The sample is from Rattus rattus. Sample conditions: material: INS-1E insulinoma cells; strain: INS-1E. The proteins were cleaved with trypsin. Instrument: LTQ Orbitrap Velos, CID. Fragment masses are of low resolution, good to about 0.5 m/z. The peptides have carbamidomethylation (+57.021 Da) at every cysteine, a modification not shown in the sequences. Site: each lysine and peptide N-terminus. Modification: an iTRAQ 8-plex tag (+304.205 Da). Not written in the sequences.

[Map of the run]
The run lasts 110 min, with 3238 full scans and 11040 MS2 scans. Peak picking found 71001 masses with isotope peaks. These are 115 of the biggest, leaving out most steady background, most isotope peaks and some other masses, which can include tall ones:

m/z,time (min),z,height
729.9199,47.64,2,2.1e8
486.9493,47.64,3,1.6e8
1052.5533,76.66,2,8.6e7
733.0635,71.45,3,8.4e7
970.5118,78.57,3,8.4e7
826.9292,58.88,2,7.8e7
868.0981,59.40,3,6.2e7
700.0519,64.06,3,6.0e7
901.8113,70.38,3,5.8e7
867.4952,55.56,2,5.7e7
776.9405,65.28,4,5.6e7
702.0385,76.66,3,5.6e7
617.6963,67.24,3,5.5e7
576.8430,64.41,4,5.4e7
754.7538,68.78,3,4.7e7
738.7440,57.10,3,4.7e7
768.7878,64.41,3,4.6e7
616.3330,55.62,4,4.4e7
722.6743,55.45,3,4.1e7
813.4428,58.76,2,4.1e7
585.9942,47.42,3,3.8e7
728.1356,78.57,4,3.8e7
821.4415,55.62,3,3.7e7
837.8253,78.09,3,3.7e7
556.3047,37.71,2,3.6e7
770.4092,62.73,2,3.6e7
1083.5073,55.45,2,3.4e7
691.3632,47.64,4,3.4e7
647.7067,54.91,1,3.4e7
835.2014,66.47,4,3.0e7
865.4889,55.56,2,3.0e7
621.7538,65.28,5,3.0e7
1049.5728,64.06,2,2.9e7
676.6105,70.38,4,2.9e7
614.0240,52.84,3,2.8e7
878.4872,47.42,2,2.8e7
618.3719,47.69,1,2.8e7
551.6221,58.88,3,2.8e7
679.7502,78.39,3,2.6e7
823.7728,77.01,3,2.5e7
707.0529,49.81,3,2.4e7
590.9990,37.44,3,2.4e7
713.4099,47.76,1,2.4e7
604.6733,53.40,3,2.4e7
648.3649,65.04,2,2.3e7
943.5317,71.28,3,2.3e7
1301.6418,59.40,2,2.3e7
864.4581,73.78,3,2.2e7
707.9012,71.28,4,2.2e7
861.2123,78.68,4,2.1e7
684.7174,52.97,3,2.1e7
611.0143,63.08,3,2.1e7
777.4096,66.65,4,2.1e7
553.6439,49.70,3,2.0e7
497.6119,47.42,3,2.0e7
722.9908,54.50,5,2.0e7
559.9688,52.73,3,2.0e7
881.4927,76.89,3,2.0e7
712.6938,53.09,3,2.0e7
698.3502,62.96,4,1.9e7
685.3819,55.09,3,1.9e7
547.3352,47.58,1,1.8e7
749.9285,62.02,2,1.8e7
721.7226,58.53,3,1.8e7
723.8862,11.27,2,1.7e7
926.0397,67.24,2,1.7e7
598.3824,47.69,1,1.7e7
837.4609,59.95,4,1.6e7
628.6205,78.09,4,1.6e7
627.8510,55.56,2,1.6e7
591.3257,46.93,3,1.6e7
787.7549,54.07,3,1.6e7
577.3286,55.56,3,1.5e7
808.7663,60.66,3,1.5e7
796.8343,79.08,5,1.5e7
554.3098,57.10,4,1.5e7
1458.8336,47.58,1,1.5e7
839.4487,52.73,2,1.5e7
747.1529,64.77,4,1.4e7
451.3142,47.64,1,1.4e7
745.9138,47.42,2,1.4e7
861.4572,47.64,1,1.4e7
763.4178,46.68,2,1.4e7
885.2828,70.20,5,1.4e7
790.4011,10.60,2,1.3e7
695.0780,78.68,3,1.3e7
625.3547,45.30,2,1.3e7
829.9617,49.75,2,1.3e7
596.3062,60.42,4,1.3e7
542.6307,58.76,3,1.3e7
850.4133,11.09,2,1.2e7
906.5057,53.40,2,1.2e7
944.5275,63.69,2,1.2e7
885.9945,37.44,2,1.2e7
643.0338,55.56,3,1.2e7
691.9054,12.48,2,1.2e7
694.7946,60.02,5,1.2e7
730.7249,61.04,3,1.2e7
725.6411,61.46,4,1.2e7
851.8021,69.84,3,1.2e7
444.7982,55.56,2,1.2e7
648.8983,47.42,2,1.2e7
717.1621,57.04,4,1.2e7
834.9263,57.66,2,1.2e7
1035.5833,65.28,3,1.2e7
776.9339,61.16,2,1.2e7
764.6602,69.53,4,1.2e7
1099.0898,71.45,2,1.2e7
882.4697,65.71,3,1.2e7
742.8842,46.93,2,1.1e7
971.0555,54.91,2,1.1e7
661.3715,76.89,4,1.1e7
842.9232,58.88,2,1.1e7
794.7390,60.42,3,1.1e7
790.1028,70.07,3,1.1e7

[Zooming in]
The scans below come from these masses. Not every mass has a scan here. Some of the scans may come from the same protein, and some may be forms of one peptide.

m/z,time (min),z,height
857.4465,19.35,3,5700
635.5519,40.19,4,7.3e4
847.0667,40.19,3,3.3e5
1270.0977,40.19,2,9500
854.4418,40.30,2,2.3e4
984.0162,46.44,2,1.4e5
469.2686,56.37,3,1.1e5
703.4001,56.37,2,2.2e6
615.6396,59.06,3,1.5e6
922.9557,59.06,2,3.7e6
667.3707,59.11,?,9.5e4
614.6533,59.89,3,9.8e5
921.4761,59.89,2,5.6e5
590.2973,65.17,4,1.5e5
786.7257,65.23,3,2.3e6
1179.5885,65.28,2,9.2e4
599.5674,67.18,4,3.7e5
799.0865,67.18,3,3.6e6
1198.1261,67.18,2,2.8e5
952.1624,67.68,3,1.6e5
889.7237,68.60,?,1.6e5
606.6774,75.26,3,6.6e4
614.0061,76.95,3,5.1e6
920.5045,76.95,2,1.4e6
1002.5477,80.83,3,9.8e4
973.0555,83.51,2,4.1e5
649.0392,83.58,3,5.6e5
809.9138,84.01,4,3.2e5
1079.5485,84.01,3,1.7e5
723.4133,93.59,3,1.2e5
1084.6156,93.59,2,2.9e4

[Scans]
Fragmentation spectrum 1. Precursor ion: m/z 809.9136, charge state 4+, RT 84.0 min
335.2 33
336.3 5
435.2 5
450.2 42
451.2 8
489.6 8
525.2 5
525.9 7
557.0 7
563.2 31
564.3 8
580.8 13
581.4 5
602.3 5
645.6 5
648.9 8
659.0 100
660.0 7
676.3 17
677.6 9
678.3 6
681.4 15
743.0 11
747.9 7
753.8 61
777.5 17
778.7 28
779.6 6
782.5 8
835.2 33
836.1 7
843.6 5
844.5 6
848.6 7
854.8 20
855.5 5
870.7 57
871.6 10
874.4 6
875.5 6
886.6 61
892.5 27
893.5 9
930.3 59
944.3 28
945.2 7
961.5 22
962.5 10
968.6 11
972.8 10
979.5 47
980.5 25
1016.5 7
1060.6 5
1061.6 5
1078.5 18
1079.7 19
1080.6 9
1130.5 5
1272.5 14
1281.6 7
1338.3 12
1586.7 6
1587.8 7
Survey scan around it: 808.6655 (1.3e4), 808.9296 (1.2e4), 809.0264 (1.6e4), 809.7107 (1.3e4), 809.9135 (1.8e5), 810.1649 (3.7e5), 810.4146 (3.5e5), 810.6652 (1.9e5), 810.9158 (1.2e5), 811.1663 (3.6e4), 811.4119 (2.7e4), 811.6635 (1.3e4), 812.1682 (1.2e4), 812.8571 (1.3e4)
Best match: RM[Oxidation]PGTDAPGIPAALAFGSQVSDTLLDCR [99%]
From: Dynactin subunit 1 (Dctn1, P28023, Rattus norvegicus)
Peak identities: 335.2 [y2], 450.2 [y3], 563.2 [y4], 676.3 [y5], 777.5 [y6], 892.5 [y7], 979.5 [y8], 1078.5 [y9], 525.2 [b7(2+)], 602.3 [b9(2+)], 659.0 [b10(2+)], 743.0 [b12(2+)], 778.7 [b13(2+)], 835.2 [b14(2+)], 870.7 [b15(2+)], 944.3 [b16(2+)], 972.8 [b17(2+)], 1016.5 [b18(2+)], 874.4 [y7-H2O], 875.5 [y7-NH3], 677.6 [a3], 1272.5 [b23-H2O(2+) or b23-NH3(2+)], 451.2 [y3+i], 564.3 [y4+i], 893.5 [y7+i], 980.5 [y8+i]

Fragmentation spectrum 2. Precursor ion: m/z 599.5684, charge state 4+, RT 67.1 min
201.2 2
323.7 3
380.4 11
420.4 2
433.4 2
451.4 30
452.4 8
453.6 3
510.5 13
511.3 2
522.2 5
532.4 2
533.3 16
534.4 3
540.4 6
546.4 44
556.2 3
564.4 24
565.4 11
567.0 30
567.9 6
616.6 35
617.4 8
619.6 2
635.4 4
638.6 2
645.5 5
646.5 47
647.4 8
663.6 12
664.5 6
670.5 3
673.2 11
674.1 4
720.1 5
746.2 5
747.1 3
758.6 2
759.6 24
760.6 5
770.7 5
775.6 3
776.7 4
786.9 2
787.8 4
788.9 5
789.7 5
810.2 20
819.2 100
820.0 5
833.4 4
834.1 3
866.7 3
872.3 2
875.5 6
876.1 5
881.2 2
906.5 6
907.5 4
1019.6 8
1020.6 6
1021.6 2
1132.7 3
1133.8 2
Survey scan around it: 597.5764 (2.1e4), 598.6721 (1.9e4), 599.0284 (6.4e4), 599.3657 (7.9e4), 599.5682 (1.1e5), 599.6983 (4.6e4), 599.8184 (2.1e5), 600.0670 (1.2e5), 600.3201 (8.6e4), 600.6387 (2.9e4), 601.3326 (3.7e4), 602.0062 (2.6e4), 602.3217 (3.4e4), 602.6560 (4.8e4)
Best match: DIILPTYDVTHSTLEAM[Oxidation]R [98%]
From: Protein O-glucosyltransferase 3 (Poglut3, Q566E5, Rattus norvegicus)
Peak identities: 522.2 [y4], 635.4 [y5], 720.1 [y12(2+)], 770.7 [y13(2+)], 819.2 [y14(2+)], 546.4 [y14(3+)], 875.5 [y15(2+)], 420.4 [b1], 533.3 [b2], 646.5 [b3], 759.6 [b4], 380.4 [b4(2+)], 881.2 [b13(2+)], 810.2 [y14-H2O(2+)], 534.4 [b2+i], 647.4 [b3+i], 760.6 [b4+i]

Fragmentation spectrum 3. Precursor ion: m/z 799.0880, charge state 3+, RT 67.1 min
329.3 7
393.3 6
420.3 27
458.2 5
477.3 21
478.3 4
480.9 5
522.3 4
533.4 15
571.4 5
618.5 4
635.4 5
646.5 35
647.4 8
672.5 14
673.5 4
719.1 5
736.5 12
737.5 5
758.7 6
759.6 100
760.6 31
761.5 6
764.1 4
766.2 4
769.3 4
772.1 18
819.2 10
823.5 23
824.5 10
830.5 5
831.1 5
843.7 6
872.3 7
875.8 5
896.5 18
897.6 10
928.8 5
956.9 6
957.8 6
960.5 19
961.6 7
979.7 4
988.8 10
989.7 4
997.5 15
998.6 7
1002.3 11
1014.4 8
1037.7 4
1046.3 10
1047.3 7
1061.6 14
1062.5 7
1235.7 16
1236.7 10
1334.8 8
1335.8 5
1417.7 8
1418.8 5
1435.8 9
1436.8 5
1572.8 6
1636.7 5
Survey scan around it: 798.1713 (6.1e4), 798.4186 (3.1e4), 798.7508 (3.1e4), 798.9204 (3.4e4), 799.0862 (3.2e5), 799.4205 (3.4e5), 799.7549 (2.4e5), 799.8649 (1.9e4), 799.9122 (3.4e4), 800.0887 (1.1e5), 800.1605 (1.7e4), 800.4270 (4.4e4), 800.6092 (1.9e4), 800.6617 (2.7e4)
Same neutral mass as scan 2, at another charge and at about the same time. Recurring here: that scan's b1, b2, b3, b4, y4, y5, y14(2+) and y15(2+).
Best match: DIILPTYDVTHSTLEAM[Oxidation]R [99%]
From: Protein O-glucosyltransferase 3 (Poglut3, Q566E5, Rattus norvegicus)
Peak identities: 393.3 [y3], 522.3 [y4], 635.4 [y5], 736.5 [y6], 823.5 [y7], 960.5 [y8], 1061.6 [y9], 1636.7 [y14], 819.2 [y14(2+)], 875.8 [y15(2+)], 988.8 [y17(2+)], 420.3 [b1], 533.4 [b2], 646.5 [b3], 759.6 [b4], 1235.7 [b8], 1334.8 [b9], 1435.8 [b10], 1572.8 [b11], 830.5 [b12(2+)], 1002.3 [b15(2+)], 1037.7 [b16(2+)], 979.7 [y17-H2O(2+)], 647.4 [b3+i], 737.5 [y6+i], 760.6 [b4+i], 824.5 [y7+i], 961.6 [y8+i], 1062.5 [y9+i], 1236.7 [b8+i], 1335.8 [b9+i], 1436.8 [b10+i]

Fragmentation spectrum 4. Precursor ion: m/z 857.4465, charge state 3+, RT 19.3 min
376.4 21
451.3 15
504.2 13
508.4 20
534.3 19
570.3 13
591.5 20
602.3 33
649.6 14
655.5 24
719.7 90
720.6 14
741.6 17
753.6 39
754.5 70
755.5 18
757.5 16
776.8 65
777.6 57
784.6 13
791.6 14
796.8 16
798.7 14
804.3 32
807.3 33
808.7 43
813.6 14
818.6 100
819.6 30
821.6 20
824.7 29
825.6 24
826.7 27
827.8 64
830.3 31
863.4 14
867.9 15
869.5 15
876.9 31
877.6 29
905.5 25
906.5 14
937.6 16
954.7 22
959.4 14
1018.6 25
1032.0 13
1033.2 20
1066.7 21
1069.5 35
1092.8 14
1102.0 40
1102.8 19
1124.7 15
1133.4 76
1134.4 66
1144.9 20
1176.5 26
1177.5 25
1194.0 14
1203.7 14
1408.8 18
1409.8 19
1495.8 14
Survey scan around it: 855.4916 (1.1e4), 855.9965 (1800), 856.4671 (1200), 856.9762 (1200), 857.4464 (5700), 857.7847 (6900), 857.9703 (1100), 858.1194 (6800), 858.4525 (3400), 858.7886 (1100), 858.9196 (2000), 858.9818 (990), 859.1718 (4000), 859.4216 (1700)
Best match: AKEEQQDDTVYM[Oxidation]GK [90%]
From: Dynactin subunit 1 (Dctn1, P28023, Rattus norvegicus)
Peak identities: 451.3 [y1], 508.4 [y2], 655.5 [y3], 818.6 [y4], 1018.6 [y6], 376.4 [b1], 808.7 [b2], 937.6 [b3], 1066.7 [b4], 719.7 [b7(2+)], 776.8 [b8(2+)], 827.8 [b9(2+)], 876.9 [b10(2+)], 1032.0 [b12(2+)], 791.6 [b2-NH3], 819.6 [y4+i]

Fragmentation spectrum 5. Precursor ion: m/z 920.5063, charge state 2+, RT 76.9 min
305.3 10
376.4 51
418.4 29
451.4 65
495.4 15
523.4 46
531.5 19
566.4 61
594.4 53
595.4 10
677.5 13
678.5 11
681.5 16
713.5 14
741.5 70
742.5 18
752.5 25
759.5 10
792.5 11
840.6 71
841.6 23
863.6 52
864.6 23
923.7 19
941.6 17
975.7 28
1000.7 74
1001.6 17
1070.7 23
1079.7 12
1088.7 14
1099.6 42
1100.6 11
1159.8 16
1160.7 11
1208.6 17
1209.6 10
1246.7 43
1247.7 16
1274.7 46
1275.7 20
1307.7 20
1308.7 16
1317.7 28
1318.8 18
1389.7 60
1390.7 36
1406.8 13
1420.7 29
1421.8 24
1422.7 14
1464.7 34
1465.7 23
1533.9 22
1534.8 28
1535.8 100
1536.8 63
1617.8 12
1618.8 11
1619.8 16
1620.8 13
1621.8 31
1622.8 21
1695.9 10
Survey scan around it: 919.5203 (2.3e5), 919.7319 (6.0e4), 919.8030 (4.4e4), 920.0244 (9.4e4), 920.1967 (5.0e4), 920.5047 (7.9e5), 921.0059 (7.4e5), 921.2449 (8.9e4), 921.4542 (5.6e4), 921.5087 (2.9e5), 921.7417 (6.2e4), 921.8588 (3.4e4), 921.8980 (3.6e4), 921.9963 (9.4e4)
Best match: AFAFVTFADDK [99%]
From: TAR DNA-binding protein 43 (Tardbp, A0A8I6GLU8, Rattus norvegicus)
Peak identities: 451.4 [y1], 681.5 [y3], 752.5 [y4], 1000.7 [y6], 1099.6 [y7], 1246.7 [y8], 1317.7 [y9], 1464.7 [y10], 376.4 [b1], 523.4 [b2], 594.4 [b3], 741.5 [b4], 840.6 [b5], 941.6 [b6], 1088.7 [b7], 1159.8 [b8], 1274.7 [b9], 1389.7 [b10], 1070.7 [b7-H2O], 495.4 [a2], 713.5 [a4], 566.4 [y2 or a3], 595.4 [b3+i], 742.5 [b4+i], 841.6 [b5+i], 1001.6 [y6+i], 1100.6 [y7+i], 1160.7 [b8+i], 1247.7 [y8+i], 1275.7 [b9+i], 1318.8 [y9+i], 1390.7 [b10+i], 1465.7 [y10+i]

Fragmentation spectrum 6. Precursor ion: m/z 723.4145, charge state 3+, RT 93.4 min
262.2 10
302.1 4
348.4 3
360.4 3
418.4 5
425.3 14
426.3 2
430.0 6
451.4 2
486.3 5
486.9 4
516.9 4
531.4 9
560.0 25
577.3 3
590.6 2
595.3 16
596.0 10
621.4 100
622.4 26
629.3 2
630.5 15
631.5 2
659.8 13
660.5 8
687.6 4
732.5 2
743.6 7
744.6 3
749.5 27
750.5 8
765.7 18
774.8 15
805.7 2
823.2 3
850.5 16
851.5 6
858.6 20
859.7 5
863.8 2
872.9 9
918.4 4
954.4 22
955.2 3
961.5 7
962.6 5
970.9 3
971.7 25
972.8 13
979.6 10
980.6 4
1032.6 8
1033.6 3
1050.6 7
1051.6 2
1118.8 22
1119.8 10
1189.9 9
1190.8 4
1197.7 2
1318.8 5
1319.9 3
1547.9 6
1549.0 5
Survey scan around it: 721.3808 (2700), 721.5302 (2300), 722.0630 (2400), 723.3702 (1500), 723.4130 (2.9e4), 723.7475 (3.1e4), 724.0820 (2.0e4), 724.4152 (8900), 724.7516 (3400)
Best match: LLVLDLFAETQPVYSR [99%]
From: Alpha-N-acetylglucosaminidase (Naglu, D3ZZL3, Rattus norvegicus)
Peak identities: 262.2 [y2], 425.3 [y3], 621.4 [y5], 749.5 [y6], 850.5 [y7], 979.6 [y8], 1050.6 [y9], 1197.7 [y10], 418.4 [b1], 531.4 [b2], 630.5 [b3], 743.6 [b4], 858.6 [b5], 971.7 [b6], 1118.8 [b7], 560.0 [b7(2+)], 1189.9 [b8], 595.3 [b8(2+)], 1318.8 [b9], 659.8 [b9(2+)], 1547.9 [b11], 774.8 [b11(2+)], 823.2 [b12(2+)], 872.9 [b13(2+)], 954.4 [b14(2+)], 732.5 [y6-NH3], 961.5 [y8-H2O], 1032.6 [y9-H2O], 516.9 [y9-H2O(2+)], 765.7 [b11-H2O(2+)], 426.3 [y3+i], 622.4 [y5+i], 631.5 [b3+i], 744.6 [b4+i], 750.5 [y6+i], 851.5 [y7+i], 859.7 [b5+i], 962.6 [y8-H2O+i], 972.8 [b6+i], 980.6 [y8+i], 1051.6 [y9+i], 1119.8 [b7+i], 1190.8 [b8+i], 1319.9 [b9+i], 1549.0 [b11+i]

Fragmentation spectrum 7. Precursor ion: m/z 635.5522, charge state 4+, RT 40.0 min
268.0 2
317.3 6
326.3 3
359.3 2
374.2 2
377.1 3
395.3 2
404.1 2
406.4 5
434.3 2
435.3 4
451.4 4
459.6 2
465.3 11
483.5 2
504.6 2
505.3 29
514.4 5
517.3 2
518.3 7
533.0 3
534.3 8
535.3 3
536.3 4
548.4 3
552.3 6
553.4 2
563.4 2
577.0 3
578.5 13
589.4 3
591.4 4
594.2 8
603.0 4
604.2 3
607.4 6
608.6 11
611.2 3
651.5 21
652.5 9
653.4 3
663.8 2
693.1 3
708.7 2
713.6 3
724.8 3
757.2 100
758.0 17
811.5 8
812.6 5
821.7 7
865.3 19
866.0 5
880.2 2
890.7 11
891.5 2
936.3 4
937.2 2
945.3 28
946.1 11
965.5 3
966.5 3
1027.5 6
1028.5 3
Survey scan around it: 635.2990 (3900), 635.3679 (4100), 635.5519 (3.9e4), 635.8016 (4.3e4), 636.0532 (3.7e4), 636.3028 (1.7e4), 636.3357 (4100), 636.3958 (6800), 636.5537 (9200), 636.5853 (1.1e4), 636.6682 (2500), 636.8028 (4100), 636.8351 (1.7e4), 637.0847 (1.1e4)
Best match: CSVCSEPIM[Oxidation]PEPGRDETVR [99%]
From: Zyxin (Zyx, D4A7U1, Rattus norvegicus)
Peak identities: 578.5 [y10(2+)], 757.2 [y13(2+)], 505.3 [y13(3+)], 865.3 [y15(2+)], 945.3 [y16(2+)], 465.3 [b1], 552.3 [b2], 651.5 [b3], 811.5 [b4], 1027.5 [b6], 534.3 [b2-H2O], 535.3 [b2-H2O+i], 553.4 [b2+i], 652.5 [b3+i], 812.6 [b4+i], 1028.5 [b6+i]

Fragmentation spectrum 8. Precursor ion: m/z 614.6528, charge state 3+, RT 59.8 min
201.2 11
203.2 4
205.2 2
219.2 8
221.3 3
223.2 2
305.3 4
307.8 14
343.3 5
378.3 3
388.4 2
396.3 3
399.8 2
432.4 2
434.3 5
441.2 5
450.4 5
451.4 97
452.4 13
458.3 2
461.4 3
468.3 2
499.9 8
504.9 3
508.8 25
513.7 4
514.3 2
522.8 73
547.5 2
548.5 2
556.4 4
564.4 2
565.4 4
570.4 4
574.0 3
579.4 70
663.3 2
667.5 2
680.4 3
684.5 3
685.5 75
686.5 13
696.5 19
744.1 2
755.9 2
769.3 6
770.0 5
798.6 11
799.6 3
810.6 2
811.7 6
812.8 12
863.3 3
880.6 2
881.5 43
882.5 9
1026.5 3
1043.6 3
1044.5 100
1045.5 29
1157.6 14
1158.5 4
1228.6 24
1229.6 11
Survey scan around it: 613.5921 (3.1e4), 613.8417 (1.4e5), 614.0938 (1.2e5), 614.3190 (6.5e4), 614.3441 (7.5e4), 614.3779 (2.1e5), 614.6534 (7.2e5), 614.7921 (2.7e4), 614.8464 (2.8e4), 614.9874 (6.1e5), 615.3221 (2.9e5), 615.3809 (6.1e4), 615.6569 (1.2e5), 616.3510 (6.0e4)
Best match: ENDW[Dioxidation]YLAYK [90%]
From: DNA mismatch repair protein (Msh2, F7FQ51, Rattus norvegicus)
Peak identities: 451.4 [y1], 307.8 [y2(2+)], 685.5 [y3], 343.3 [y3(2+)], 798.6 [y4], 399.8 [y4(2+)], 663.3 [b3], 881.5 [b4], 441.2 [b4(2+)], 1044.5 [b5], 522.8 [b5(2+)], 1157.6 [b6], 579.4 [b6(2+)], 1228.6 [b7], 696.5 [b8(2+)], 667.5 [y3-H2O], 432.4 [b4-H2O(2+)], 1026.5 [b5-H2O], 570.4 [b6-H2O(2+)], 452.4 [y1+i], 686.5 [y3+i], 799.6 [y4+i], 882.5 [b4+i], 1045.5 [b5+i], 1158.5 [b6+i], 1229.6 [b7+i]

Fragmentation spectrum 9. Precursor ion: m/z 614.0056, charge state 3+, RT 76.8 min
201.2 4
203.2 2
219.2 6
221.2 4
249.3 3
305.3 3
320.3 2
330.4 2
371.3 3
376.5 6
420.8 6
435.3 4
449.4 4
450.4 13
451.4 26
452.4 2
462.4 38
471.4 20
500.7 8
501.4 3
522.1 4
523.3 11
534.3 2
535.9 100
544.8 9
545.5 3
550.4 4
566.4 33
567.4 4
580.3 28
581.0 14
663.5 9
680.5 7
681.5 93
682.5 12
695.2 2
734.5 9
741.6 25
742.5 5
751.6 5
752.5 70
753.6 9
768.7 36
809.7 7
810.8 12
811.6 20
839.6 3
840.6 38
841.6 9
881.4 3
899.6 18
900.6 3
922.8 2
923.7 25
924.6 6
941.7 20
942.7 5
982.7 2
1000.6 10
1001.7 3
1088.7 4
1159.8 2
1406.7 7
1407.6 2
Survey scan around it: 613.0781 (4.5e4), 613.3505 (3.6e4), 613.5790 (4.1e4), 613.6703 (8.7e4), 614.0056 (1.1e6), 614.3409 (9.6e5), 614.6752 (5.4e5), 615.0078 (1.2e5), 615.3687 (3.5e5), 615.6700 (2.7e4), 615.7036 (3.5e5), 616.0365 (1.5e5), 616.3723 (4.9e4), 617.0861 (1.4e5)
Same neutral mass as scan 5, at another charge and at about the same time. Recurring here: that scan's b5, b6, b7, b8, y1, y3, y4 and y6.
Best match: AFAFVTFADDK [99%]
From: TAR DNA-binding protein 43 (Tardbp, A0A8I6GLU8, Rattus norvegicus)
Peak identities: 451.4 [y1], 566.4 [y2], 681.5 [y3], 752.5 [y4], 899.6 [y5], 450.4 [y5(2+)], 1000.6 [y6], 500.7 [y6(2+)], 550.4 [y7(2+)], 523.3 [b2], 741.6 [b4], 840.6 [b5], 420.8 [b5(2+)], 941.7 [b6], 471.4 [b6(2+)], 1088.7 [b7], 544.8 [b7(2+)], 1159.8 [b8], 580.3 [b8(2+)], 663.5 [y3-H2O], 734.5 [y4-H2O], 923.7 [b6-H2O], 462.4 [b6-H2O(2+)], 535.9 [b7-H2O(2+)], 452.4 [y1+i], 567.4 [y2+i], 682.5 [y3+i], 742.5 [b4+i], 753.6 [y4+i], 841.6 [b5+i], 900.6 [y5+i], 924.6 [b6-H2O+i], 942.7 [b6+i], 1001.7 [y6+i]

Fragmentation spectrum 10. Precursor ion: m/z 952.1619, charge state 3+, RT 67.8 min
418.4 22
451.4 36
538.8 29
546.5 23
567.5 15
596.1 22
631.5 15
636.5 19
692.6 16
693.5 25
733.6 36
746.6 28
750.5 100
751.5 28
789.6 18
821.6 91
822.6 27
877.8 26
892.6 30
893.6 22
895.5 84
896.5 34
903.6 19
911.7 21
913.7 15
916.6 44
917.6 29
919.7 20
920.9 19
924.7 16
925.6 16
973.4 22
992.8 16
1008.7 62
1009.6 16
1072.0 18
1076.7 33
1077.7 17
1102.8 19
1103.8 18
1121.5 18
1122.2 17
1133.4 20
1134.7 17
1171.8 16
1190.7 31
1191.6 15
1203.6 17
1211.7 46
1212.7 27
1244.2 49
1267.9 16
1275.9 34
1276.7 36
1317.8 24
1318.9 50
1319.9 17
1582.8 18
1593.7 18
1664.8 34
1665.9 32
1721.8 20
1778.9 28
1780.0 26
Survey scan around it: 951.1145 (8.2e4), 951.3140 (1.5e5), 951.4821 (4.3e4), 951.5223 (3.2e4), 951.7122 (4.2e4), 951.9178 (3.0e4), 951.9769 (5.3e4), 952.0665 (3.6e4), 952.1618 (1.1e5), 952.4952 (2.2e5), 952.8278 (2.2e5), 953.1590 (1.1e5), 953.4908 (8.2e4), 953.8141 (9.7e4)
Best match: IQSLGLGEDW[Dioxidation]SAAGGPSAAGGGQK [80%]
From: Procollagen-lysine,2-oxoglutarate 5-dioxygenase 1 (Plod1, Q63321, Rattus norvegicus), if the peptide is right
Peak identities: 451.4 [y1], 636.5 [y3], 693.5 [y4], 750.5 [y5], 821.6 [y6], 892.6 [y7], 1076.7 [y9], 538.8 [y9(2+)], 567.5 [y10(2+)], 1190.7 [y11], 596.1 [y11(2+)], 631.5 [y12(2+)], 418.4 [b1], 546.5 [b2], 746.6 [b4], 916.6 [b6], 1102.8 [b8], 1664.8 [b13], 1721.8 [b14], 1778.9 [b15], 1008.7 [b18-H2O(2+)], 751.5 [y5+i], 822.6 [y6+i], 893.6 [y7+i], 917.6 [b6+i], 1077.7 [y9+i], 1191.6 [y11+i], 1665.9 [b13+i], 1780.0 [b15+i]

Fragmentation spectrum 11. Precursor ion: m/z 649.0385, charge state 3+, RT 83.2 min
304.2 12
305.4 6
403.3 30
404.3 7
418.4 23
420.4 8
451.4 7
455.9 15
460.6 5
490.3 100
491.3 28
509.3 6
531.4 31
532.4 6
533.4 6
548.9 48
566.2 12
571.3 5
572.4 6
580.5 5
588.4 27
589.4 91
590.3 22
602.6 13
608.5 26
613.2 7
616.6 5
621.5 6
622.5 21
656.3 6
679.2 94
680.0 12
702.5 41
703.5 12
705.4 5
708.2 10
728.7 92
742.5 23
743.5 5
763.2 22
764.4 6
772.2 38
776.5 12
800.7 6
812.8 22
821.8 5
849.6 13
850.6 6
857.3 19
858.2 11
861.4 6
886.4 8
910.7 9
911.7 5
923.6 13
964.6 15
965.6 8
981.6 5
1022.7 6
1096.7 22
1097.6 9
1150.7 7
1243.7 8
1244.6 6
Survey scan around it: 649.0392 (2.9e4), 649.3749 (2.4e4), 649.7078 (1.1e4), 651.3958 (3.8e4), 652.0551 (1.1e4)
Best match: LLGPGPAADFLVSVER [99%]
From: Alpha-N-acetylglucosaminidase (Naglu, D3ZZL3, Rattus norvegicus)
Peak identities: 304.2 [y2], 403.3 [y3], 490.3 [y4], 589.4 [y5], 702.5 [y6], 849.6 [y7], 964.6 [y8], 602.6 [y11(2+)], 708.2 [y14(2+)], 418.4 [b1], 531.4 [b2], 588.4 [b3], 742.5 [b5], 420.4 [b6(2+)], 910.7 [b7], 455.9 [b7(2+)], 981.6 [b8], 1096.7 [b9], 548.9 [b9(2+)], 622.5 [b10(2+)], 679.2 [b11(2+)], 728.7 [b12(2+)], 772.2 [b13(2+)], 821.8 [b14(2+)], 886.4 [b15(2+)], 571.3 [y5-H2O], 572.4 [y5-NH3], 509.3 [y9-H2O(2+)], 763.2 [b13-H2O(2+)], 404.3 [y3+i], 491.3 [y4+i], 532.4 [b2+i], 590.3 [y5+i], 703.5 [y6+i], 743.5 [b5+i], 850.6 [y7+i], 911.7 [b7+i], 965.6 [y8+i], 1097.6 [b9+i]

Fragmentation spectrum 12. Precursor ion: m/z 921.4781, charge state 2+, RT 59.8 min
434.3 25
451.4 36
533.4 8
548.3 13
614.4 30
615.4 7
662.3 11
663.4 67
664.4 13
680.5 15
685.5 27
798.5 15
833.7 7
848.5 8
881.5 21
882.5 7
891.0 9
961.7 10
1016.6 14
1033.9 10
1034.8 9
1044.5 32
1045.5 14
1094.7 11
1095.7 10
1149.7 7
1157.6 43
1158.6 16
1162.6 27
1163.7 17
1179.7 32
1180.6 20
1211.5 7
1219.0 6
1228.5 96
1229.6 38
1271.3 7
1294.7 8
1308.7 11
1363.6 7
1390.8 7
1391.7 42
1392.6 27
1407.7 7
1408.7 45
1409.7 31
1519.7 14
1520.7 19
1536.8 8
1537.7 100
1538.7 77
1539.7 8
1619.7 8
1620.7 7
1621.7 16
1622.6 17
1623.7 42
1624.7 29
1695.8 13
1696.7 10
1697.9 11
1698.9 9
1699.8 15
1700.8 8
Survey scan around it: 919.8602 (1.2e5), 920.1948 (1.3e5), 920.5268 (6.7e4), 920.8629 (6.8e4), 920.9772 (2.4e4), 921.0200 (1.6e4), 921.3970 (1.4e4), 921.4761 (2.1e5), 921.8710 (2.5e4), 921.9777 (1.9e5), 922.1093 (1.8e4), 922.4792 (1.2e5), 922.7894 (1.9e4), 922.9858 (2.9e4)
Same neutral mass as scan 8, at another charge and at about the same time. The peaks in common include scan 8's b3, b4, b5, b6, b7, y1, y3 and y4.
Best match: ENDW[Dioxidation]YLAYK [90%]
From: DNA mismatch repair protein (Msh2, F7FQ51, Rattus norvegicus)
Peak identities: 451.4 [y1], 614.4 [y2], 685.5 [y3], 798.5 [y4], 961.7 [y5], 1179.7 [y6], 1294.7 [y7], 1408.7 [y8], 434.3 [b1], 548.3 [b2], 663.4 [b3], 881.5 [b4], 1044.5 [b5], 1157.6 [b6], 1228.5 [b7], 1391.7 [b8], 1162.6 [y6-NH3], 1390.8 [y8-H2O], 1211.5 [b7-NH3], 1363.6 [a8], 615.4 [y2+i], 664.4 [b3+i], 882.5 [b4+i], 1045.5 [b5+i], 1158.6 [b6+i], 1163.7 [y6-NH3+i], 1180.6 [y6+i], 1229.6 [b7+i], 1392.6 [b8+i], 1409.7 [y8+i]

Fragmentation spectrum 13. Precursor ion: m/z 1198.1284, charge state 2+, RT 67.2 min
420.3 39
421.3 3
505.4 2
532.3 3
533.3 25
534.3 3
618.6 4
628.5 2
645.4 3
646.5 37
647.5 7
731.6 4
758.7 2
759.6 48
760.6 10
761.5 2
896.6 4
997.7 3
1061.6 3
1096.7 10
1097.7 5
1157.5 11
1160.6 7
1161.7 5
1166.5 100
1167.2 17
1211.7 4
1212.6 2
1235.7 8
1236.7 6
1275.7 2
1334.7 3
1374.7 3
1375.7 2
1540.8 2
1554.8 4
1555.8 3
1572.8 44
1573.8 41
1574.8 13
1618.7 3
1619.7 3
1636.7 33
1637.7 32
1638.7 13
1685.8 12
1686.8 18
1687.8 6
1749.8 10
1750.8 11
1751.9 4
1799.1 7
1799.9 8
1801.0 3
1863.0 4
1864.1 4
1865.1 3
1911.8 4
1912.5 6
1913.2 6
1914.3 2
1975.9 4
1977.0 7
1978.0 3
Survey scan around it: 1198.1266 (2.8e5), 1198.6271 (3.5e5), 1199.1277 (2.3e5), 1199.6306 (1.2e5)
Same neutral mass as scan 3, at another charge and at about the same time. Shared peaks include that scan's b2, b3, b4, b8, b9, b11, y9 and y14.
Best match: DIILPTYDVTHSTLEAM[Oxidation]R [90%]
From: Protein O-glucosyltransferase 3 (Poglut3, Q566E5, Rattus norvegicus)
Peak identities: 1061.6 [y9], 1160.6 [y10], 1275.7 [y11], 1636.7 [y14], 1749.8 [y15], 1863.0 [y16], 1975.9 [y17], 420.3 [b1], 533.3 [b2], 646.5 [b3], 759.6 [b4], 1235.7 [b8], 1334.7 [b9], 1572.8 [b11], 1618.7 [y14-H2O], 628.5 [b3-H2O], 1554.8 [b11-H2O], 505.4 [a2], 618.6 [a3], 731.6 [a4], 421.3 [b1+i], 534.3 [b2+i], 647.5 [b3+i], 760.6 [b4+i], 1161.7 [y10+i], 1236.7 [b8+i], 1555.8 [b11-H2O+i], 1573.8 [b11+i], 1637.7 [y14+i], 1750.8 [y15+i], 1864.1 [y16+i]

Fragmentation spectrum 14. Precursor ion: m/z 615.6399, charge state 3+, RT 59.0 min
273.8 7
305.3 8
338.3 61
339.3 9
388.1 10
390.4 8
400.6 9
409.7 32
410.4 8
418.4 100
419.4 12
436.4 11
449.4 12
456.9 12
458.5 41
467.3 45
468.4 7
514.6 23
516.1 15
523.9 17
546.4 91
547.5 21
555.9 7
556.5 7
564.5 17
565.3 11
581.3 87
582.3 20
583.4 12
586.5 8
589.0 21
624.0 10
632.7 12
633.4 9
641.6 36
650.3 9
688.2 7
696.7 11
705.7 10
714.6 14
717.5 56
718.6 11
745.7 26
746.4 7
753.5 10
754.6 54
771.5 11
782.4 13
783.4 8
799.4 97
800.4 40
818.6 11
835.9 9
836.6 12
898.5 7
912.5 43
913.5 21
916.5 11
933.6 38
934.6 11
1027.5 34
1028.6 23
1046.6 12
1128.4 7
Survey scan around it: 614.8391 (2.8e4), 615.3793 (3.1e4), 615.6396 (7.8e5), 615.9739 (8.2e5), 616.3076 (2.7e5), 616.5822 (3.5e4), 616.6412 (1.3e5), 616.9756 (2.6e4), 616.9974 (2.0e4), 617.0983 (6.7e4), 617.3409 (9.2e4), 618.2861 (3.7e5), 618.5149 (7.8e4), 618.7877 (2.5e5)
Best match: LQGNTDLW[Dioxidation]NEYR [90%]
From: RCG25289 (Epm2aip1, A6I3J2, Rattus norvegicus)
Peak identities: 338.3 [y2], 467.3 [y3], 581.3 [y4], 799.4 [y5], 912.5 [y6], 456.9 [y6(2+)], 1027.5 [y7], 514.6 [y7(2+)], 1128.4 [y8], 650.3 [y10(2+)], 714.6 [y11(2+)], 418.4 [b1], 546.4 [b2], 273.8 [b2(2+)], 717.5 [b4], 818.6 [b5], 933.6 [b6], 1046.6 [b7], 523.9 [b7(2+)], 754.6 [b10(2+)], 835.9 [b11(2+)], 782.4 [y5-NH3], 555.9 [y8-H2O(2+)], 586.5 [b3-NH3], 458.5 [b6-H2O(2+)], 624.0 [b8-H2O(2+)], 745.7 [b10-H2O(2+)], 390.4 [a1], 419.4 [b1+i], 468.4 [y3+i], 547.5 [b2+i], 582.3 [y4+i], 718.6 [b4+i], 783.4 [y5-NH3+i], 800.4 [y5+i], 913.5 [y6+i], 934.6 [b6+i], 1028.6 [y7+i]

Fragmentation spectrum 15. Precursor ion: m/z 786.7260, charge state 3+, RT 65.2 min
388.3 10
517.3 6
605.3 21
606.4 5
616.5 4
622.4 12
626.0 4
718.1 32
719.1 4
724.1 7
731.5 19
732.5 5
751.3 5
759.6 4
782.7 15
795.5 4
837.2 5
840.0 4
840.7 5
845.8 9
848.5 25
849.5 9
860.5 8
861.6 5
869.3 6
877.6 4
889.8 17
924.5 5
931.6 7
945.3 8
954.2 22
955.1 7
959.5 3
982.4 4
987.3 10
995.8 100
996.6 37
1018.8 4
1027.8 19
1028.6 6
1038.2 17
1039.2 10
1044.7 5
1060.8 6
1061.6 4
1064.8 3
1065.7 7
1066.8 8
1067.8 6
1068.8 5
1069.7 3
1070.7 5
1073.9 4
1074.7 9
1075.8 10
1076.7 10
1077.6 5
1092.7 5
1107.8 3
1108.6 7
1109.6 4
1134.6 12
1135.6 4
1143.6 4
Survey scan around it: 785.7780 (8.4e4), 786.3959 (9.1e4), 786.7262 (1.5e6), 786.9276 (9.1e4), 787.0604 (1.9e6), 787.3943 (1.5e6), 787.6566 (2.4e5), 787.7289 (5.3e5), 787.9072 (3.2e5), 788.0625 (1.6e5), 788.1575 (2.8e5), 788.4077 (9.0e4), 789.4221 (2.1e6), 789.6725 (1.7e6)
Best match: M[Oxidation]EVDEALVFRPEW[Dioxidation]TQR [85%]
From: RCG25289 (Epm2aip1, A6I3J2, Rattus norvegicus)
Peak identities: 622.4 [y4], 751.3 [y5], 848.5 [y6], 626.0 [y9(2+)], 718.1 [y11(2+)], 782.7 [y12(2+)], 840.0 [y13(2+)], 889.8 [y14(2+)], 954.2 [y15(2+)], 924.5 [b5], 995.8 [b6], 1108.6 [b7], 1092.7 [b15(2+)], 605.3 [y4-NH3], 1134.6 [y8-NH3], 945.3 [y15-H2O(2+)], 606.4 [y4-NH3+i], 849.5 [y6+i], 1109.6 [b7+i], 1135.6 [y8-NH3+i]

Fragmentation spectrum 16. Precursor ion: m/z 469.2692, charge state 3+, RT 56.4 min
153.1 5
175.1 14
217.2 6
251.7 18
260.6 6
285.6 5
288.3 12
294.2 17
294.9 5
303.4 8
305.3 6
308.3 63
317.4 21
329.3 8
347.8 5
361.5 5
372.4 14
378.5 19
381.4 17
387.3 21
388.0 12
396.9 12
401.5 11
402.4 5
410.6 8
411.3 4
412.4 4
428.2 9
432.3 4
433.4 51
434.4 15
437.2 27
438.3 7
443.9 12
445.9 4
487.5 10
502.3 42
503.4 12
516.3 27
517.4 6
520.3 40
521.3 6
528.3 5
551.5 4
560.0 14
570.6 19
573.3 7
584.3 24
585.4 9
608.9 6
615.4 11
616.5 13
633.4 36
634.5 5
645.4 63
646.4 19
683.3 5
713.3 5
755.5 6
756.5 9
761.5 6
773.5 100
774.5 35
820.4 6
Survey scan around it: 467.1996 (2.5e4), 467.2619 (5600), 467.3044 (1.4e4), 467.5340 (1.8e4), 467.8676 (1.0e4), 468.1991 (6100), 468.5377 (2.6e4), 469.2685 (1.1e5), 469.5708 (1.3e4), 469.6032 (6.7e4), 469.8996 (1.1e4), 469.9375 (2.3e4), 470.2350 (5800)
Best match: QSLQEDLLR [99%]
From: DNA mismatch repair protein (Msh2, F7FQ51, Rattus norvegicus)
Peak identities: 175.1 [y1], 288.3 [y2], 516.3 [y4], 645.4 [y5], 773.5 [y6], 387.3 [y6(2+)], 443.9 [y7(2+)], 487.5 [y8(2+)], 433.4 [b1], 520.3 [b2], 633.4 [b3], 761.5 [b4], 381.4 [b4(2+)], 445.9 [b5(2+)], 560.0 [b7(2+)], 616.5 [b8(2+)], 755.5 [y6-H2O], 502.3 [b2-H2O], 615.4 [b3-H2O], 372.4 [b4-H2O(2+)], 434.4 [b1+i], 517.4 [y4+i], 521.3 [b2+i], 634.5 [b3+i], 646.4 [y5+i], 774.5 [y6+i]

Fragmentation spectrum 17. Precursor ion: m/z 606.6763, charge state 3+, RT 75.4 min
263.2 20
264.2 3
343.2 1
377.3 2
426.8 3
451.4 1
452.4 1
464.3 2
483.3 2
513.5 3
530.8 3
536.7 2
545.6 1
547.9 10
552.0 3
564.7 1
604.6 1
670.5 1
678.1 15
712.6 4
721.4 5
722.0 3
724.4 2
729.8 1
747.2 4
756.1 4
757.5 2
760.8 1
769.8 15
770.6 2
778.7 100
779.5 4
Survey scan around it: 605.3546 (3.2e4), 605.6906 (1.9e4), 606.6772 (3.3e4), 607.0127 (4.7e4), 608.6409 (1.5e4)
Best match: KDLELFSNPF [99%]
From: RCG25289 (Epm2aip1, A6I3J2, Rattus norvegicus)
Peak identities: 263.2 [y2], 724.4 [y6], 426.8 [b2(2+)], 483.3 [b3(2+)], 547.9 [b4(2+)], 678.1 [b6(2+)], 721.4 [b7(2+)], 778.7 [b8(2+)], 712.6 [b7-H2O(2+)], 769.8 [b8-H2O(2+)]

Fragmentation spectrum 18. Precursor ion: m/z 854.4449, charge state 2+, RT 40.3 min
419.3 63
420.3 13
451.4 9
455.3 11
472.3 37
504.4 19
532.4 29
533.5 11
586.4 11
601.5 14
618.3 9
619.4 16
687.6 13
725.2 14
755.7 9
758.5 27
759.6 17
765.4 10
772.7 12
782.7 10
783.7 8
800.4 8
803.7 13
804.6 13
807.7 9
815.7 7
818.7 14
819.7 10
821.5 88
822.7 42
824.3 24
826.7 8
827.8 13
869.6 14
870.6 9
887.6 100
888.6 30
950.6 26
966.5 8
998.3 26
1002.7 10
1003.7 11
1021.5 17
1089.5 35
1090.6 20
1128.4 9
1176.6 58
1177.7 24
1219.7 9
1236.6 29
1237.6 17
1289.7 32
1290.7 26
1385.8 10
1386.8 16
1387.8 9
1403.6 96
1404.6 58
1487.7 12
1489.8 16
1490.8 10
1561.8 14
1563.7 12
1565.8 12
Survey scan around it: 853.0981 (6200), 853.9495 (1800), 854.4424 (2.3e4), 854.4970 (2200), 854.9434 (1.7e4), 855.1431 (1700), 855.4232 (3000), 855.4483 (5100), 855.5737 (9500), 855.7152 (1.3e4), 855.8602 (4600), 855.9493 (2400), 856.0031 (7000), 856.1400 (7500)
Best match: NLSSDEATNPISR [99%]
From: Nuclear FMR1 interacting protein 2 (Nufip2, A0ABK0LC18, Rattus norvegicus)
Peak identities: 472.3 [y4], 586.4 [y5], 687.6 [y6], 758.5 [y7], 887.6 [y8], 1089.5 [y10], 1176.6 [y11], 1289.7 [y12], 419.3 [b1], 532.4 [b2], 619.4 [b3], 821.5 [b5], 950.6 [b6], 1021.5 [b7], 1236.6 [b9], 455.3 [y4-NH3], 1219.7 [b9-NH3], 504.4 [a2], 420.3 [b1+i], 533.5 [b2+i], 759.6 [y7+i], 888.6 [y8+i], 1090.6 [y10+i], 1177.7 [y11+i], 1237.6 [b9+i], 1290.7 [y12+i]

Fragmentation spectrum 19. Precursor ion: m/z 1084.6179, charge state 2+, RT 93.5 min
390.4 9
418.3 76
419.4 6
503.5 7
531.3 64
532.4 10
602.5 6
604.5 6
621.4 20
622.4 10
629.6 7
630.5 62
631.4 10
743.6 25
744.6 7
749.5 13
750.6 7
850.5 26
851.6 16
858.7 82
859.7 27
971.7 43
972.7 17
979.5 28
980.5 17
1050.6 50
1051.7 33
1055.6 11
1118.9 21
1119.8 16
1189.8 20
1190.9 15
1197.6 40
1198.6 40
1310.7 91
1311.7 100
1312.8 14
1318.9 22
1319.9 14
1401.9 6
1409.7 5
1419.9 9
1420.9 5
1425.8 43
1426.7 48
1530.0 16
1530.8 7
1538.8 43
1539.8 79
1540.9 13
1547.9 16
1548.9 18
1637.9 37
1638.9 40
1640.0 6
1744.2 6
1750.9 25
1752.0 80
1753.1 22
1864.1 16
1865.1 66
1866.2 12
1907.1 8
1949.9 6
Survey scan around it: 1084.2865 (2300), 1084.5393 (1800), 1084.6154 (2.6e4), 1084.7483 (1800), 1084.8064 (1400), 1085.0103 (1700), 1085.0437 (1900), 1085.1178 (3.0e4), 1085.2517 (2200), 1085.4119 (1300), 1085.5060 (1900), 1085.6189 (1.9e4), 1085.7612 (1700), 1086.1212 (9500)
The same neutral mass as scan 6, at another charge and at about the same time. Recurring here: scan 6's b9, b11, y5, y6, y7, y8, y9 and y10.
Best match: LLVLDLFAETQPVYSR [99%]
From: Alpha-N-acetylglucosaminidase (Naglu, D3ZZL3, Rattus norvegicus)
Peak identities: 621.4 [y5], 749.5 [y6], 850.5 [y7], 979.5 [y8], 1050.6 [y9], 1197.6 [y10], 1310.7 [y11], 1425.8 [y12], 1538.8 [y13], 1637.9 [y14], 1750.9 [y15], 418.3 [b1], 531.3 [b2], 630.5 [b3], 743.6 [b4], 858.7 [b5], 971.7 [b6], 1118.9 [b7], 1189.8 [b8], 1318.9 [b9], 1419.9 [b10], 1547.9 [b11], 1744.2 [b13], 1907.1 [b14], 1401.9 [b10-H2O], 1530.0 [b11-H2O], 390.4 [a1], 503.5 [a2], 602.5 [a3], 419.4 [b1+i], 532.4 [b2+i], 622.4 [y5+i], 631.4 [b3+i], 744.6 [b4+i], 750.6 [y6+i], 851.6 [y7+i], 859.7 [b5+i], 972.7 [b6+i], 980.5 [y8+i], 1051.7 [y9+i], 1119.8 [b7+i], 1190.9 [b8+i], 1319.9 [b9+i], 1420.9 [b10+i], 1548.9 [b11+i], 1638.9 [y14+i]

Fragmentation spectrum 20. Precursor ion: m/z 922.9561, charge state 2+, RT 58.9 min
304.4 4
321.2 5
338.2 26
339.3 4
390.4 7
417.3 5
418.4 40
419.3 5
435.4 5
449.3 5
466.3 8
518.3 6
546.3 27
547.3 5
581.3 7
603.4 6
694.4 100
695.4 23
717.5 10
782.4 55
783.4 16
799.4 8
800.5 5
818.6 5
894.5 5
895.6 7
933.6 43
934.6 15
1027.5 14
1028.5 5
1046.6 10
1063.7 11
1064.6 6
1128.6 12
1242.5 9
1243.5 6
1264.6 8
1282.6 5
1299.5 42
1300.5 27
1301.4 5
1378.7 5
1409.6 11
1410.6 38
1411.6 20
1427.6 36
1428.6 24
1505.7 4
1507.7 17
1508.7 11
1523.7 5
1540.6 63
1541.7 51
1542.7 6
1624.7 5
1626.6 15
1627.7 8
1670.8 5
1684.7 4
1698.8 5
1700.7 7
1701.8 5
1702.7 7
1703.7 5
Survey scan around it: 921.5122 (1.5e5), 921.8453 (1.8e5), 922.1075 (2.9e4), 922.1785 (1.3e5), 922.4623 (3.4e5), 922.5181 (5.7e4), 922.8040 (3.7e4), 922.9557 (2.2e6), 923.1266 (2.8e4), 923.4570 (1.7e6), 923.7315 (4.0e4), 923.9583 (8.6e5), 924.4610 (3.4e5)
Same neutral mass as scan 14, in a different charge state and at about the same time. The peaks in common include scan 14's b5, b6, b7, y2, y4, y5, y7 and y8.
Best match: LQGNTDLW[Dioxidation]NEYR [90%]
From: RCG25289 (Epm2aip1, A6I3J2, Rattus norvegicus)
Peak identities: 338.2 [y2], 581.3 [y4], 799.4 [y5], 1027.5 [y7], 1128.6 [y8], 1242.5 [y9], 1299.5 [y10], 1427.6 [y11], 418.4 [b1], 546.3 [b2], 603.4 [b3], 717.5 [b4], 818.6 [b5], 933.6 [b6], 1046.6 [b7], 1264.6 [b8], 1378.7 [b9], 1507.7 [b10], 1670.8 [b11], 321.2 [y2-NH3], 449.3 [y3-H2O], 782.4 [y5-NH3], 894.5 [y6-H2O], 1282.6 [y10-NH3], 1409.6 [y11-H2O], 1410.6 [y11-NH3], 390.4 [a1], 518.3 [a2], 419.3 [b1+i], 547.3 [b2+i], 783.4 [y5-NH3+i], 934.6 [b6+i], 1243.5 [y9+i], 1300.5 [y10+i], 1411.6 [y11-NH3+i], 1428.6 [y11+i], 1508.7 [b10+i]

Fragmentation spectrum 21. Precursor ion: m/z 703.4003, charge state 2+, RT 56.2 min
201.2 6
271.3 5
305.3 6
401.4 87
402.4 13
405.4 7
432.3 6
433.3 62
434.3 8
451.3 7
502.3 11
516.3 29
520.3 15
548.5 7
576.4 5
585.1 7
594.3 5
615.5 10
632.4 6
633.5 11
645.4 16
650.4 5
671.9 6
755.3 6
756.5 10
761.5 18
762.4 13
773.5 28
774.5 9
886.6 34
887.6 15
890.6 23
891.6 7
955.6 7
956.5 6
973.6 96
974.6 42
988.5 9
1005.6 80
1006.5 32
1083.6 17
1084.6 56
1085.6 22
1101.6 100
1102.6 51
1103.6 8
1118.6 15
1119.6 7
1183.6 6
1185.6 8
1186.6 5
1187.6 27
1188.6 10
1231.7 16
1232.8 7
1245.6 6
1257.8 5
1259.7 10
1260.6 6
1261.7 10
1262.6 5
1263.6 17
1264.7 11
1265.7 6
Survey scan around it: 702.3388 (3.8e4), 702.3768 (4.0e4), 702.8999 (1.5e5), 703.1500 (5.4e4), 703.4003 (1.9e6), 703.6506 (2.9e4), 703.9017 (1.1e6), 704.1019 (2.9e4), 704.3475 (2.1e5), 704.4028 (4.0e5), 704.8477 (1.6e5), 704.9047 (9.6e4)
Same neutral mass as scan 16, in a different charge state and at about the same time. Shared peaks include that scan's b1, b2, b3, b4, y4, y5 and y6.
Best match: QSLQEDLLR [99%]
From: DNA mismatch repair protein (Msh2, F7FQ51, Rattus norvegicus)
Peak identities: 401.4 [y3], 516.3 [y4], 645.4 [y5], 773.5 [y6], 886.6 [y7], 973.6 [y8], 433.3 [b1], 520.3 [b2], 633.5 [b3], 761.5 [b4], 890.6 [b5], 1005.6 [b6], 1118.6 [b7], 1231.7 [b8], 271.3 [y2-NH3], 756.5 [y6-NH3], 955.6 [y8-H2O], 502.3 [b2-H2O], 615.5 [b3-H2O], 988.5 [b6-NH3], 1101.6 [b7-NH3], 405.4 [a1], 402.4 [y3+i], 434.3 [b1+i], 774.5 [y6+i], 887.6 [y7+i], 891.6 [b5+i], 974.6 [y8+i], 1006.5 [b6+i], 1102.6 [b7-NH3+i], 1119.6 [b7+i], 1232.8 [b8+i]

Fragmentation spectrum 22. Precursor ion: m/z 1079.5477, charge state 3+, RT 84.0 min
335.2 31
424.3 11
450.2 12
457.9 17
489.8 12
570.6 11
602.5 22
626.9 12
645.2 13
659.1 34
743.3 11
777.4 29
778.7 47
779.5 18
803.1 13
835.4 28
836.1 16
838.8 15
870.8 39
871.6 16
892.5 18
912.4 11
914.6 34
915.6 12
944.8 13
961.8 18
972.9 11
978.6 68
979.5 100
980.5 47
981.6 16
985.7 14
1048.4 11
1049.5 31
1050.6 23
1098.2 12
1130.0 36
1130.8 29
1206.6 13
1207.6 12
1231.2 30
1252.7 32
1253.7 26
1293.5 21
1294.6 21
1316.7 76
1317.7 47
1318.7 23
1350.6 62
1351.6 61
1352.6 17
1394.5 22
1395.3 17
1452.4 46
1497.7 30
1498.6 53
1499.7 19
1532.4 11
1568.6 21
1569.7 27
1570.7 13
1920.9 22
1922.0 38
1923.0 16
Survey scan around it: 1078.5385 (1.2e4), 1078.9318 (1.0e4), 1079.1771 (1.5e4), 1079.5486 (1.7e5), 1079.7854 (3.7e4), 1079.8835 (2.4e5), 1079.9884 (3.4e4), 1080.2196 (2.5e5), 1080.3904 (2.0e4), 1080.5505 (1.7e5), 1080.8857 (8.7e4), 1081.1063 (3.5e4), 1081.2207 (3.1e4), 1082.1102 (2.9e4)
Same neutral mass as scan 1, in a different charge state and at about the same time. The peaks in common include that scan's b13(2+), b15(2+), b17(2+), y2, y3, y6, y7 and y8.
Best match: RM[Oxidation]PGTDAPGIPAALAFGSQVSDTLLDCR [98%]
From: Dynactin subunit 1 (Dctn1, P28023, Rattus norvegicus)
Peak identities: 335.2 [y2], 450.2 [y3], 777.4 [y6], 892.5 [y7], 979.5 [y8], 1206.6 [y10], 1293.5 [y11], 1350.6 [y12], 1497.7 [y13], 1568.6 [y14], 912.4 [y17(2+)], 1920.9 [y18], 978.6 [b6], 489.8 [b6(2+)], 1049.5 [b7], 602.5 [b9(2+)], 1316.7 [b10], 659.1 [b10(2+)], 778.7 [b13(2+)], 870.8 [b15(2+)], 972.9 [b17(2+)], 1394.5 [b25(2+)], 1130.0 [y22(2+) or b20(2+)], 980.5 [y8+i], 1050.6 [b7+i], 1207.6 [y10+i], 1294.6 [y11+i], 1317.7 [b10+i], 1351.6 [y12+i]

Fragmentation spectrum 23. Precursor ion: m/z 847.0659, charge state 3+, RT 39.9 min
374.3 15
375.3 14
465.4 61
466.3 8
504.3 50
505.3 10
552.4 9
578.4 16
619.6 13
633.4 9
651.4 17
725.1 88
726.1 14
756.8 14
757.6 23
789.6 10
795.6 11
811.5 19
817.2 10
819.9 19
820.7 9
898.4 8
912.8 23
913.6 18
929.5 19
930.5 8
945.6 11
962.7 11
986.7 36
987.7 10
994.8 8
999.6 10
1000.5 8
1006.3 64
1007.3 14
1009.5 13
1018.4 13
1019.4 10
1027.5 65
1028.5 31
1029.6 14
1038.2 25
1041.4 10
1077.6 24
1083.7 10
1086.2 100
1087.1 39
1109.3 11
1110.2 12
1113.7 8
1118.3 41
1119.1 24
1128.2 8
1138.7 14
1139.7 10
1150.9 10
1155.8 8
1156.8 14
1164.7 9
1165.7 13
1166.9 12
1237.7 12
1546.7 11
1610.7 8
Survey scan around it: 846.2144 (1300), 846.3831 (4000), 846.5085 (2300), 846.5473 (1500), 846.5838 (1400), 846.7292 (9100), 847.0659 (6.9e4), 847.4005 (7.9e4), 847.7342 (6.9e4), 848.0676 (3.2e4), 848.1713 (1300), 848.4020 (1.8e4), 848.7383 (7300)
The same neutral mass as scan 7, at another charge and at about the same time. Recurring here: scan 7's b1, b2, b3, b4, b6, y10(2+) and y13(2+).
Best match: CSVCSEPIM[Oxidation]PEPGRDETVR [99%]
From: Zyxin (Zyx, D4A7U1, Rattus norvegicus)
Peak identities: 504.3 [y4], 929.5 [y8], 1155.8 [y10], 578.4 [y10(2+)], 756.8 [y13(2+)], 994.8 [y17(2+)], 1038.2 [y18(2+)], 465.4 [b1], 552.4 [b2], 651.4 [b3], 811.5 [b4], 898.4 [b5], 1027.5 [b6], 1237.7 [b8], 1610.7 [b11], 1018.4 [b15(2+)], 633.4 [b3-H2O], 1009.5 [b6-H2O or b15-H2O(2+)], 466.3 [b1+i], 505.3 [y4+i], 930.5 [y8+i], 1028.5 [b6+i]

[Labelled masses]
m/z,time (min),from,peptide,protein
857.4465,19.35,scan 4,AKEEQQDDTVYM[Oxidation]GK,Dctn1
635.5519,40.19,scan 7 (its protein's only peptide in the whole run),CSVCSEPIM[Oxidation]PEPGRDETVR,Zyx (rests on one peptide)
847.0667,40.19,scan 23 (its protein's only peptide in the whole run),CSVCSEPIM[Oxidation]PEPGRDETVR,Zyx (rests on one peptide)
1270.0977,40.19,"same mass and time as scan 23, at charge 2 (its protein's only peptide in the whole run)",CSVCSEPIM[Oxidation]PEPGRDETVR,Zyx (rests on one peptide)
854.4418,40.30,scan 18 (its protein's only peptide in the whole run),NLSSDEATNPISR,Nufip2 (rests on one peptide)
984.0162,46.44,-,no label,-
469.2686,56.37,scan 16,QSLQEDLLR,Msh2
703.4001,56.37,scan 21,QSLQEDLLR,Msh2
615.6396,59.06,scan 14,LQGNTDLW[Dioxidation]NEYR,Epm2aip1
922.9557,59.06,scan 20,LQGNTDLW[Dioxidation]NEYR,Epm2aip1
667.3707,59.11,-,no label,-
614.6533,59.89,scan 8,ENDW[Dioxidation]YLAYK,Msh2
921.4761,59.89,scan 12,ENDW[Dioxidation]YLAYK,Msh2
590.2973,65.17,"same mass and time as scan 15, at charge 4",M[Oxidation]EVDEALVFRPEW[Dioxidation]TQR,Epm2aip1
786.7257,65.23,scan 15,M[Oxidation]EVDEALVFRPEW[Dioxidation]TQR,Epm2aip1
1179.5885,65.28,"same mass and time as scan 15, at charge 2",M[Oxidation]EVDEALVFRPEW[Dioxidation]TQR,Epm2aip1
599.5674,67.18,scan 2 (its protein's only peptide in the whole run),DIILPTYDVTHSTLEAM[Oxidation]R,Poglut3 (rests on one peptide)
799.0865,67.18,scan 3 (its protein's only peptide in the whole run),DIILPTYDVTHSTLEAM[Oxidation]R,Poglut3 (rests on one peptide)
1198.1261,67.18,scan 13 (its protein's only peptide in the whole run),DIILPTYDVTHSTLEAM[Oxidation]R,Poglut3 (rests on one peptide)
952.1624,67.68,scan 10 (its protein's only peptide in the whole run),IQSLGLGEDW[Dioxidation]SAAGGPSAAGGGQK (uncertain),"Plod1, if the peptide is right (rests on one peptide)"
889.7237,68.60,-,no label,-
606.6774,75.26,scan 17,KDLELFSNPF,Epm2aip1
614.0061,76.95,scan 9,AFAFVTFADDK,Tardbp
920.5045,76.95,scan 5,AFAFVTFADDK,Tardbp
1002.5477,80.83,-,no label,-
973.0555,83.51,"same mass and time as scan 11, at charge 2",LLGPGPAADFLVSVER,Naglu
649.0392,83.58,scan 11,LLGPGPAADFLVSVER,Naglu
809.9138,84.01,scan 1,RM[Oxidation]PGTDAPGIPAALAFGSQVSDTLLDCR,Dctn1
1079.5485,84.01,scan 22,RM[Oxidation]PGTDAPGIPAALAFGSQVSDTLLDCR,Dctn1
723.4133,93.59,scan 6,LLVLDLFAETQPVYSR,Naglu
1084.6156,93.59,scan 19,LLVLDLFAETQPVYSR,Naglu

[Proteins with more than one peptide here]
- Scans 1, 4 and 22: 2 peptides of Dynactin subunit 1 (Dctn1, P28023, Rattus norvegicus). These scans cover residues 803-830 and 1236-1249 of its 1280 residues.
- Scans 6, 11 and 19: 2 peptides of Alpha-N-acetylglucosaminidase (Naglu, D3ZZL3, Rattus norvegicus). These scans cover residues 37-52 and 376-391 of its 739 residues.
- Scans 8, 12, 16 and 21: 2 peptides of DNA mismatch repair protein (Msh2, F7FQ51, Rattus norvegicus). These scans cover residues 114-122 and 374-382 of its 933 residues.
- Scans 14, 15, 17 and 20: 3 peptides of RCG25289 (Epm2aip1, A6I3J2, Rattus norvegicus). These scans cover residues 10-25, 484-493 and 511-522 of its 640 residues.